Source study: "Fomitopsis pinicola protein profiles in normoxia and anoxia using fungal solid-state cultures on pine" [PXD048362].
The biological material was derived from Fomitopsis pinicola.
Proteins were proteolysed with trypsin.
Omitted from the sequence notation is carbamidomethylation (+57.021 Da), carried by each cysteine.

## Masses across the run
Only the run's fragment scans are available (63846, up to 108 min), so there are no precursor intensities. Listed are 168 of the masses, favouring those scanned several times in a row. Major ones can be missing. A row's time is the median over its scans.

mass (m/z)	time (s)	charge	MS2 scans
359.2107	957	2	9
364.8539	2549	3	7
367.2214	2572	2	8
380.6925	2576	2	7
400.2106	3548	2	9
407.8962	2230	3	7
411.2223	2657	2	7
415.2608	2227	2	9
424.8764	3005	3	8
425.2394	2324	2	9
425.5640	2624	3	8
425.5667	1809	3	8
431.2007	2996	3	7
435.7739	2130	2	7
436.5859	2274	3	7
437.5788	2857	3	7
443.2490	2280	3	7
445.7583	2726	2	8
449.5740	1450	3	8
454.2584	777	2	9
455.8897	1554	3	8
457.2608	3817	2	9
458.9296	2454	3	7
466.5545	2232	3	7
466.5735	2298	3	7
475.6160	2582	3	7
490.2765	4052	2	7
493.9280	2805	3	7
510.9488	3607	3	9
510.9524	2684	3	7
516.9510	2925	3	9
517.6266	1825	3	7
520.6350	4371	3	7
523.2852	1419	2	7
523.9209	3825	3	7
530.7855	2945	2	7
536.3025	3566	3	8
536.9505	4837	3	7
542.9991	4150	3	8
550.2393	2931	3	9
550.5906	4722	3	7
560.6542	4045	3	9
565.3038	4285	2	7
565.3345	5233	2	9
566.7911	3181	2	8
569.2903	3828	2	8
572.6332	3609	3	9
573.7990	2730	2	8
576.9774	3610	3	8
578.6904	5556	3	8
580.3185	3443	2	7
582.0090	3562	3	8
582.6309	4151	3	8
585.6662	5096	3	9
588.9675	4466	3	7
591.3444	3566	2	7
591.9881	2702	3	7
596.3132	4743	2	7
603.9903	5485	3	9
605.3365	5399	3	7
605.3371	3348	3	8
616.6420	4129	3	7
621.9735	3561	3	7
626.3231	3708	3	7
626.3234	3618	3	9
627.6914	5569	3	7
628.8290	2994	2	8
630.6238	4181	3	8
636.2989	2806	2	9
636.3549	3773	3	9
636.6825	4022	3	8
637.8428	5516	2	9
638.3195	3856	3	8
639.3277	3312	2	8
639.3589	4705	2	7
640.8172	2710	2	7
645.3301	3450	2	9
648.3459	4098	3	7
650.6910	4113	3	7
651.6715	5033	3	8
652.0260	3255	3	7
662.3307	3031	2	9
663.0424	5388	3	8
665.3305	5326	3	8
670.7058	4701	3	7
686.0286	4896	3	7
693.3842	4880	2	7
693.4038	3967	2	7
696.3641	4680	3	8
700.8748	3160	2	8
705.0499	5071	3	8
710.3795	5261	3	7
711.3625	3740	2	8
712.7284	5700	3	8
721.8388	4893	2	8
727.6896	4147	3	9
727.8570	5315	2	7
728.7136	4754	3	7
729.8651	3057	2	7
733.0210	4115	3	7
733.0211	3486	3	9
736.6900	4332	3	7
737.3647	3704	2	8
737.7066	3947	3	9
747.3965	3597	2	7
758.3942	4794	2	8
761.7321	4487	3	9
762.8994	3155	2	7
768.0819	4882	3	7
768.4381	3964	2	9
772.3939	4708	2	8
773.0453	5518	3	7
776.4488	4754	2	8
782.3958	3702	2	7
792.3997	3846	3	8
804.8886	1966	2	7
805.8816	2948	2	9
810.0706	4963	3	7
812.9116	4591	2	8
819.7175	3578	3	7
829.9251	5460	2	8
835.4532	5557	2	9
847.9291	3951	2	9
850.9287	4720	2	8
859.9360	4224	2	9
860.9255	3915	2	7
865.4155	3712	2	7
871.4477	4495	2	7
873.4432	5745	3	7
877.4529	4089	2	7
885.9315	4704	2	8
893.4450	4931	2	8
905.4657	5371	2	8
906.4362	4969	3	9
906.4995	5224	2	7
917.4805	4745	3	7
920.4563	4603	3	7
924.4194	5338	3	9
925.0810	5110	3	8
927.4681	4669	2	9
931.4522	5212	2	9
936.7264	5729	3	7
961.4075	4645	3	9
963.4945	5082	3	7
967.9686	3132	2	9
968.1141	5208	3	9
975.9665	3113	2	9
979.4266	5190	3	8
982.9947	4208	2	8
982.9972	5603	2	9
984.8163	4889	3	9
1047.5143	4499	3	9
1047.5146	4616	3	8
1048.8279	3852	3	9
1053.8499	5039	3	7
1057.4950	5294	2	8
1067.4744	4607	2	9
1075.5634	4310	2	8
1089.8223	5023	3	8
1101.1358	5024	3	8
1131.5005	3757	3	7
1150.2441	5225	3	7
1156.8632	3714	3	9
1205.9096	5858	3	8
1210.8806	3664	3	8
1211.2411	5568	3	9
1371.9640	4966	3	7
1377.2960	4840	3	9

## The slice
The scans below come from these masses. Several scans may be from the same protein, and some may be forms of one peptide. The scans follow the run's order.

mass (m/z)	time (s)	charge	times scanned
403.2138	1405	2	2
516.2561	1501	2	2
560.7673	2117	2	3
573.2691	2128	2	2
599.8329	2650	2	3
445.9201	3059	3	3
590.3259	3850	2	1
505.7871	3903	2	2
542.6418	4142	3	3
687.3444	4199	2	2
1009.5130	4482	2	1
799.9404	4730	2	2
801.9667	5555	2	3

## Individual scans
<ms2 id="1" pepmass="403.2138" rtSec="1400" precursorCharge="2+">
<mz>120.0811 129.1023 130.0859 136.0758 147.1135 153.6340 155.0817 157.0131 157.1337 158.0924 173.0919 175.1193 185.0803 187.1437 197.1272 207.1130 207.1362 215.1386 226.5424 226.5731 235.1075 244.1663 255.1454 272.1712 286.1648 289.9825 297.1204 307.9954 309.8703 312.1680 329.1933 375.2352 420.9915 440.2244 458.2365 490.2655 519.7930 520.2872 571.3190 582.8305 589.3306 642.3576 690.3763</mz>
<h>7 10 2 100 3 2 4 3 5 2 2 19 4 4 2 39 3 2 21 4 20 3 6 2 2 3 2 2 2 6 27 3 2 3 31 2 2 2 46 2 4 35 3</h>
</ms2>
Peptide: YAIEGPR [very strong, 99%]
Protein: NADPH--cytochrome P450 reductase (FOMPIDRAFT_159000, S8EQ94, Fomitopsis schrenkii)
Peak identities: 136.0758 [Imm-Y]; 155.0817 [internal GP]; 158.0924 [y1-NH3]; 175.1193 [y1]; 207.1130 [a2]; 235.1075 [b2]; 255.1454 [y2-NH3]; 272.1712 [y2]; 286.1648 [y5²⁺]; 312.1680 [y3-NH3]; 329.1933 [y3]; 440.2244 [y4-H2O]; 458.2365 [y4]; 571.3190 [y5]; 642.3576 [y6]

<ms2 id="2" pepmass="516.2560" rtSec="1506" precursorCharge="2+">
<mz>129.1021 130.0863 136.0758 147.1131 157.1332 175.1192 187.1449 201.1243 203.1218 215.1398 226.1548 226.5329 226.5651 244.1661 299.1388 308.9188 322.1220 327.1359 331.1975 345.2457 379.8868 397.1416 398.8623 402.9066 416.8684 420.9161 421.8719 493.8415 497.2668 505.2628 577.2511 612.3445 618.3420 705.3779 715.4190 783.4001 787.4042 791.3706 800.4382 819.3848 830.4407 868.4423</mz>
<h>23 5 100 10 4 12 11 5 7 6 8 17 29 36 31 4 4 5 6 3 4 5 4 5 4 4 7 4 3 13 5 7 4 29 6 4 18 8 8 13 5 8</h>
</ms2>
Peptide: YYSISSSPK [very strong, 99%]
Protein: NADPH--cytochrome P450 reductase (FOMPIDRAFT_159000, S8EQ94, Fomitopsis schrenkii)
Peak identities: 129.1021 [y1-H2O]; 130.0863 [y1-NH3]; 136.0758 [Imm-Y]; 147.1131 [y1]; 201.1243 [internal SI]; 226.1548 [y2-H2O]; 244.1661 [y2]; 299.1388 [a2]; 327.1359 [b2]; 331.1975 [y3]; 505.2628 [y5]; 618.3420 [y6]; 705.3779 [y7]; 868.4423 [y8]

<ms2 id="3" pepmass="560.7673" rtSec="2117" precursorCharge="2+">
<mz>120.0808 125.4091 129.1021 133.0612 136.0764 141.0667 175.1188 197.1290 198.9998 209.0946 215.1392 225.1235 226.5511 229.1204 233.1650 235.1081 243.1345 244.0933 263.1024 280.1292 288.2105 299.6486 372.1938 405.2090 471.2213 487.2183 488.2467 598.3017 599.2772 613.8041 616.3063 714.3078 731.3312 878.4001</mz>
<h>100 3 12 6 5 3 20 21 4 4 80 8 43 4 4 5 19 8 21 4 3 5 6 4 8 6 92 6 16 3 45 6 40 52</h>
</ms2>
Peptide: ELFDQPSER [very strong, 99%]
Protein: NADPH--cytochrome P450 reductase (FOMPIDRAFT_159000, S8EQ94, Fomitopsis schrenkii)
Peak identities: 120.0808 [Imm-F]; 175.1188 [y1]; 215.1392 [a2]; 225.1235 [b2-H2O]; 235.1081 [internal FD-CO]; 243.1345 [b2]; 244.0933 [internal DQ]; 263.1024 [internal FD]; 299.6486 [y5-H2O²⁺]; 372.1938 [b3-H2O]; 471.2213 [y4-NH3]; 487.2183 [b4-H2O]; 488.2467 [y4]; 599.2772 [y5-NH3]; 616.3063 [y5]; 714.3078 [y6-NH3]; 731.3312 [y6]; 878.4001 [y7]

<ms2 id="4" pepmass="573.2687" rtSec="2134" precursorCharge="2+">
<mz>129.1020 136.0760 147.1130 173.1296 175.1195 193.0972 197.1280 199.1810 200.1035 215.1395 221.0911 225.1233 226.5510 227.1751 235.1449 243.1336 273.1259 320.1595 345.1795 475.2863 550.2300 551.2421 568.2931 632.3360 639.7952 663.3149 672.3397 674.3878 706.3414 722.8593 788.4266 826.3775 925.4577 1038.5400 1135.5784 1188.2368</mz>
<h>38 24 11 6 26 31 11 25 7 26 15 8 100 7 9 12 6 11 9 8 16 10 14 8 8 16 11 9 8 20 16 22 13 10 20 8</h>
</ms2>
Peptide: GYVYICGDAK [very strong, 99%]
Protein: NADPH--cytochrome P450 reductase (FOMPIDRAFT_159000, S8EQ94, Fomitopsis schrenkii)
Peak identities: 129.1020 [y1-H2O]; 136.0760 [Imm-Y]; 147.1130 [y1]; 193.0972 [a2]; 221.0911 [b2]; 320.1595 [b3]; 550.2300 [y5]; 663.3149 [y6]; 826.3775 [y7]

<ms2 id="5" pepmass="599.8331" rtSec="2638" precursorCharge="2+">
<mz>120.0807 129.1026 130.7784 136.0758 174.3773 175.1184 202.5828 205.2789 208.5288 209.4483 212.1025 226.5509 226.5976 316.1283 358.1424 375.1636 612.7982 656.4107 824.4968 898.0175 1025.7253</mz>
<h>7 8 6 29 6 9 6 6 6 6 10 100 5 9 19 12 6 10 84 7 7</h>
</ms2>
Peptide: NPYPAPITVAR [strong, 90%]
Protein: NADPH--cytochrome P450 reductase (FOMPIDRAFT_159000, S8EQ94, Fomitopsis schrenkii)
Peak identities: 136.0758 [Imm-Y]; 175.1184 [y1]; 212.1025 [b2]; 358.1424 [b3-NH3]; 375.1636 [b3]; 656.4107 [y6]; 824.4968 [y8]

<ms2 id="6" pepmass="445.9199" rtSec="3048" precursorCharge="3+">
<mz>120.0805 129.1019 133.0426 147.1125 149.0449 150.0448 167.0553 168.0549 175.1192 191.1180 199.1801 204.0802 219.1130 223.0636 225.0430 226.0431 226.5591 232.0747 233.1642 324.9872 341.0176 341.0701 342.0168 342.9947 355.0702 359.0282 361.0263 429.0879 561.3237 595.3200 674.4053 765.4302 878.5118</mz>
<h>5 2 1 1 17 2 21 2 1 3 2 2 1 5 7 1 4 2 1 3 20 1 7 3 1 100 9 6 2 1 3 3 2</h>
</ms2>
Peptide: LLCALGLYEKR [strong, 90%]
Protein: NADPH--cytochrome P450 reductase (FOMPIDRAFT_159000, S8EQ94, Fomitopsis schrenkii)
Peak identities: 133.0426 [Imm-C(cam)]; 175.1192 [y1]; 199.1801 [a2]; 595.3200 [y4]; 765.4302 [y6]; 878.5118 [y7]

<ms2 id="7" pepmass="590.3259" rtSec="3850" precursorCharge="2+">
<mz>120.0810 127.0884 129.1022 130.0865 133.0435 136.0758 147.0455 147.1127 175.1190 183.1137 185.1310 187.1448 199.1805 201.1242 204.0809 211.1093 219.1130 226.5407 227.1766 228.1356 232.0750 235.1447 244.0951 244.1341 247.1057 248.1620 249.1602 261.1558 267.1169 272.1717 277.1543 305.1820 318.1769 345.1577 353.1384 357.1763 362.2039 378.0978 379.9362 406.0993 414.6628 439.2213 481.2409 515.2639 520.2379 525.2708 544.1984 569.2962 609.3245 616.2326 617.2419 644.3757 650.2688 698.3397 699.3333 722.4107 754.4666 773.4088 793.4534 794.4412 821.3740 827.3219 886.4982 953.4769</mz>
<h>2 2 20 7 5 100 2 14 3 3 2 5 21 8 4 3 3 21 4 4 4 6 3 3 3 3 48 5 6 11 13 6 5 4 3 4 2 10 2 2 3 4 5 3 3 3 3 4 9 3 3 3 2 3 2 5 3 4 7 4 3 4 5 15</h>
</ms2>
Compared with scan 6, this peptide measures about 156.10 Da lighter. Shifted by that mass: that scan's y4 to 439.2213 (y3 here), y6 to 609.3245 (y5 here), y7 to 722.4107 (y6 here).
Peptide: LLCALGLYEK [very strong, 99%]
Protein: NADPH--cytochrome P450 reductase (FOMPIDRAFT_159000, S8EQ94, Fomitopsis schrenkii)
Peak identities: 129.1022 [y1-H2O]; 130.0865 [y1-NH3]; 133.0435 [Imm-C(cam)]; 136.0758 [Imm-Y]; 147.1127 [y1]; 185.1310 [internal AL]; 199.1805 [a2]; 204.0809 [internal CA-CO]; 227.1766 [b2]; 232.0750 [internal CA]; 249.1602 [internal LY-CO]; 277.1543 [internal LY]; 345.1577 [internal LCA]; 439.2213 [y3]; 525.2708 [y9-NH3²⁺]; 609.3245 [y5]; 722.4107 [y6]; 793.4534 [y7]; 886.4982 [b8-H2O]; 953.4769 [y8]

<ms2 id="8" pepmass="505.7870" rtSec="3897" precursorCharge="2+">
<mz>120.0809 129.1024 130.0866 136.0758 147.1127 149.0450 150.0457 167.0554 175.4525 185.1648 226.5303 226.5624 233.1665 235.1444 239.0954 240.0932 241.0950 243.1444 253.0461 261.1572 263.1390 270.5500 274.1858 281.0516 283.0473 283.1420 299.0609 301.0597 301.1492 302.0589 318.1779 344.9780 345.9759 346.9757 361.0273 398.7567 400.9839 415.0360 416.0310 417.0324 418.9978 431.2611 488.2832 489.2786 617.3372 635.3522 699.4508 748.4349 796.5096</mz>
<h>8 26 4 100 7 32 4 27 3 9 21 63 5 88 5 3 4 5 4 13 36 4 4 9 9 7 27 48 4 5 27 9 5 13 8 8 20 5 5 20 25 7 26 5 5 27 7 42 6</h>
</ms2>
Peptide: YVIFGLGNK [very strong, 99%]
Protein: NADPH--cytochrome P450 reductase (FOMPIDRAFT_159000, S8EQ94, Fomitopsis schrenkii)
Peak identities: 120.0809 [Imm-F]; 129.1024 [y1-H2O]; 130.0866 [y1-NH3]; 136.0758 [Imm-Y]; 147.1127 [y1]; 235.1444 [a2]; 243.1444 [y2-H2O]; 261.1572 [y2]; 263.1390 [b2]; 301.1492 [y3-NH3]; 318.1779 [y3]; 431.2611 [y4]; 488.2832 [y5]; 635.3522 [y6]; 748.4349 [y7]

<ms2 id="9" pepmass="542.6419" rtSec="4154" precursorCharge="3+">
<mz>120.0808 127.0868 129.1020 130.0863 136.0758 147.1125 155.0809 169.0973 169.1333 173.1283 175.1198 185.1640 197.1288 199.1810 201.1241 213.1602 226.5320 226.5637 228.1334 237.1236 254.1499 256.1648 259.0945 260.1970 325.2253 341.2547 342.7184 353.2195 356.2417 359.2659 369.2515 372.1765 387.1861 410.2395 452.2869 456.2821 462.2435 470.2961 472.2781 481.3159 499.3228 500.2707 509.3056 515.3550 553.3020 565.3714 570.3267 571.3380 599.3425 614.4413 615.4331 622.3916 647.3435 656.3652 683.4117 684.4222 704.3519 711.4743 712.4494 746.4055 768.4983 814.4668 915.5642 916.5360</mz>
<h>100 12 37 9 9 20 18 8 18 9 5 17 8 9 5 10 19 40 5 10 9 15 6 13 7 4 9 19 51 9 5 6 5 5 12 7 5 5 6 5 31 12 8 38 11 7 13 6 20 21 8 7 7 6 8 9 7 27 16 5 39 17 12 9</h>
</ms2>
Peptide: DKVINIESLDPALAK [strong, 90%]
Protein: NADPH--cytochrome P450 reductase (FOMPIDRAFT_159000, S8EQ94, Fomitopsis schrenkii)
Peak identities: 129.1020 [y1-H2O]; 130.0863 [y1-NH3]; 147.1125 [y1]; 201.1241 [y2-NH3]; 456.2821 [b4]; 499.3228 [y5]; 553.3020 [b5-NH3]; 570.3267 [b5]; 683.4117 [b6]; 814.4668 [y8]
Probably mixed in: IVKEEIFGPVGVVIK (3+), giving 213.1602 [b2]; 260.1970 [y2]; 341.2547 [b3]; 359.2659 [y3]; 470.2961 [b4]; 515.3550 [y5]; 599.3425 [b5]; 711.4743 [y7]; 768.4983 [y8]; 915.5642 [y9]

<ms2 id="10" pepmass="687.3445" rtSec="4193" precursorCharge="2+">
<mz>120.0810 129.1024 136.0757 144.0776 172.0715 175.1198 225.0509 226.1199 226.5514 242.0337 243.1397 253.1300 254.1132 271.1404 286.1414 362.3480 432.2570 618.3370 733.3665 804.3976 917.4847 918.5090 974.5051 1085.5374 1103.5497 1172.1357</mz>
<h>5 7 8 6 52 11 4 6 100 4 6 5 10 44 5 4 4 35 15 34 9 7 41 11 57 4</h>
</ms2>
Peptide: NGVEGLADWGSIR [very strong, 99%]
Protein: NADPH--cytochrome P450 reductase (FOMPIDRAFT_159000, S8EQ94, Fomitopsis schrenkii)
Peak identities: 144.0776 [a2]; 172.0715 [b2]; 175.1198 [y1]; 253.1300 [b3-H2O]; 254.1132 [b3-NH3]; 271.1404 [b3]; 286.1414 [internal GVE]; 432.2570 [y4]; 618.3370 [y5]; 733.3665 [y6]; 804.3976 [y7]; 917.4847 [y8]; 974.5051 [y9]; 1085.5374 [y10-H2O]; 1103.5497 [y10]

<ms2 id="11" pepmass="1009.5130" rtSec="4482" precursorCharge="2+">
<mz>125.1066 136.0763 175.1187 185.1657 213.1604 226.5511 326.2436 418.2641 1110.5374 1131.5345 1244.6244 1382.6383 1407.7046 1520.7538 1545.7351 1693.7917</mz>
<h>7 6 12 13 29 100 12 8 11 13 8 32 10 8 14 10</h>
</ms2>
Peptide: IVIFYGSQTGTAEEYAIR [strong, 90%]
Protein: NADPH--cytochrome P450 reductase (FOMPIDRAFT_159000, S8EQ94, Fomitopsis schrenkii)
Peak identities: 136.0763 [Imm-Y]; 175.1187 [y1]; 185.1657 [a2]; 213.1604 [b2]; 326.2436 [b3]; 1110.5374 [y10]; 1382.6383 [y13]; 1545.7351 [y14]

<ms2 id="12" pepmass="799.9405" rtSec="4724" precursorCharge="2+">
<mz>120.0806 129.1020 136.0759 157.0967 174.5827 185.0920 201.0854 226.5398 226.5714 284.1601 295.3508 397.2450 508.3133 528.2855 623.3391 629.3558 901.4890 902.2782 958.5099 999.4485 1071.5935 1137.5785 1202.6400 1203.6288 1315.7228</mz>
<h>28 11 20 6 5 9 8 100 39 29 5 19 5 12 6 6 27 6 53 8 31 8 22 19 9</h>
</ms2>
Peptide: SPVIMIGPGTGVAPFR [strong, 90%]
Protein: NADPH--cytochrome P450 reductase (FOMPIDRAFT_159000, S8EQ94, Fomitopsis schrenkii)
Peak identities: 120.0806 [Imm-F]; 157.0967 [a2]; 185.0920 [b2]; 284.1601 [b3]; 397.2450 [b4]; 528.2855 [b5]; 901.4890 [y9]; 958.5099 [y10]; 1071.5935 [y11]; 1202.6400 [y12]; 1315.7228 [y13]

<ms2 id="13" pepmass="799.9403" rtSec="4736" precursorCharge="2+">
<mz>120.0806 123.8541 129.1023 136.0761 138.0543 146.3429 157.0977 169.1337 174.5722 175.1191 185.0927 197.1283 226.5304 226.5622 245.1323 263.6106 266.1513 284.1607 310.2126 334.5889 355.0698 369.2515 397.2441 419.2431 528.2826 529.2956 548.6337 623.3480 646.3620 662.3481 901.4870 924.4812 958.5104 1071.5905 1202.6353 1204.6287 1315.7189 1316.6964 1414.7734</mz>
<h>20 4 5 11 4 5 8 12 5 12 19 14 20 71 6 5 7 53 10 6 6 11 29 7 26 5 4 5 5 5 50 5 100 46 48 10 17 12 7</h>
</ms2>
The same precursor as scan 12 and at about the same time. The peaks in common include scan 12's b3, b4, b5, y9, y10, y11, y12 and y13.
Peptide: SPVIMIGPGTGVAPFR [very strong, 99%]
Protein: NADPH--cytochrome P450 reductase (FOMPIDRAFT_159000, S8EQ94, Fomitopsis schrenkii)
Peak identities: 120.0806 [Imm-F]; 157.0977 [a2]; 169.1337 [internal PV-CO]; 175.1191 [y1]; 185.0927 [b2]; 197.1283 [internal PV]; 245.1323 [internal IM]; 266.1513 [b3-H2O]; 284.1607 [b3]; 310.2126 [internal PVI]; 369.2515 [a4]; 397.2441 [b4]; 419.2431 [y3]; 528.2826 [b5]; 646.3620 [y6]; 901.4870 [y9]; 958.5104 [y10]; 1071.5905 [y11]; 1202.6353 [y12]; 1315.7189 [y13]; 1414.7734 [y14]

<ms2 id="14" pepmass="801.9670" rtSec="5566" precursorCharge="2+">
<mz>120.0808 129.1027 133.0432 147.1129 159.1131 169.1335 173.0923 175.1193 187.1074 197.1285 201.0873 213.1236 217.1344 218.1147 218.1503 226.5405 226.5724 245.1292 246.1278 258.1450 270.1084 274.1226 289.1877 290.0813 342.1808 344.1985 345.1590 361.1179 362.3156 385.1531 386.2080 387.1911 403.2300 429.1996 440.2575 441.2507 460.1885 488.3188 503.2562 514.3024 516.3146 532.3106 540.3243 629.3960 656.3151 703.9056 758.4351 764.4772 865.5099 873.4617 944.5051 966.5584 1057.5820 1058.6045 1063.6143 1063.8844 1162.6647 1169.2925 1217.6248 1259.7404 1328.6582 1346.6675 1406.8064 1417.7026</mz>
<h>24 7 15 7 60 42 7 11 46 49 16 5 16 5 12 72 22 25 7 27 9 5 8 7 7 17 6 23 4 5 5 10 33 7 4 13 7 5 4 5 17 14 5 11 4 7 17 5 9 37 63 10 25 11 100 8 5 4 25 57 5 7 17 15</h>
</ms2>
Peptide: VPFPVPTTYITVLR [very strong, 99%]
Protein: NADPH--cytochrome P450 reductase (FOMPIDRAFT_159000, S8EQ94, Fomitopsis schrenkii)
Peak identities: 120.0808 [Imm-F]; 169.1335 [a2]; 175.1193 [y1]; 197.1285 [b2]; 342.1808 [internal PFP]; 344.1985 [b3]; 441.2507 [b4]; 488.3188 [y4]; 532.3106 [y9²⁺]; 540.3243 [b5]; 703.9056 [y12²⁺]; 764.4772 [y6]; 865.5099 [y7]; 966.5584 [y8]; 1063.6143 [y9]; 1259.7404 [y11]; 1406.8064 [y12]
Probably mixed in: SVAECLADELINAAK (2+), giving 147.1129 [y1]; 187.1074 [b2]; 218.1503 [y2]; 258.1450 [b3]; 289.1877 [y3]; 403.2300 [y4]; 516.3146 [y5]; 629.3960 [y6]; 873.4617 [y8]; 944.5051 [y9]; 1057.5820 [y10]; 1217.6248 [y11]; 1346.6675 [y12]; 1417.7026 [y13]

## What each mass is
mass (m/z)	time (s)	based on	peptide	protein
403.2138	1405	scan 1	YAIEGPR	NADPH--cytochrome P450 reductase (S8EQ94)
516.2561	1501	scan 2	YYSISSSPK	NADPH--cytochrome P450 reductase (S8EQ94)
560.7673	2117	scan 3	ELFDQPSER	NADPH--cytochrome P450 reductase (S8EQ94)
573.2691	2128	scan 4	GYVYICGDAK	NADPH--cytochrome P450 reductase (S8EQ94)
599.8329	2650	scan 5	NPYPAPITVAR	NADPH--cytochrome P450 reductase (S8EQ94)
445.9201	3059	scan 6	LLCALGLYEKR	NADPH--cytochrome P450 reductase (S8EQ94)
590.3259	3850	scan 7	LLCALGLYEK	NADPH--cytochrome P450 reductase (S8EQ94)
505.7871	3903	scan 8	YVIFGLGNK	NADPH--cytochrome P450 reductase (S8EQ94)
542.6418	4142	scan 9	DKVINIESLDPALAK	NADPH--cytochrome P450 reductase (S8EQ94)
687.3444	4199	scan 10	NGVEGLADWGSIR	NADPH--cytochrome P450 reductase (S8EQ94)
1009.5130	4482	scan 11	IVIFYGSQTGTAEEYAIR	NADPH--cytochrome P450 reductase (S8EQ94)
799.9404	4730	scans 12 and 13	SPVIMIGPGTGVAPFR	NADPH--cytochrome P450 reductase (S8EQ94)
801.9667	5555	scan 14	VPFPVPTTYITVLR	NADPH--cytochrome P450 reductase (S8EQ94)

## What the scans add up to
- Scans 1, 2, 3, 4, 5, 6, 7, 8, 9, 10, 11, 12, 13 and 14: 13 peptides of NADPH--cytochrome P450 reductase (FOMPIDRAFT_159000, S8EQ94, Fomitopsis schrenkii). These scans cover residues 63-80, 157-165, 267-286, 322-361, 454-462, 531-537, 565-580, 597-609 and 678-687 of its 732 residues.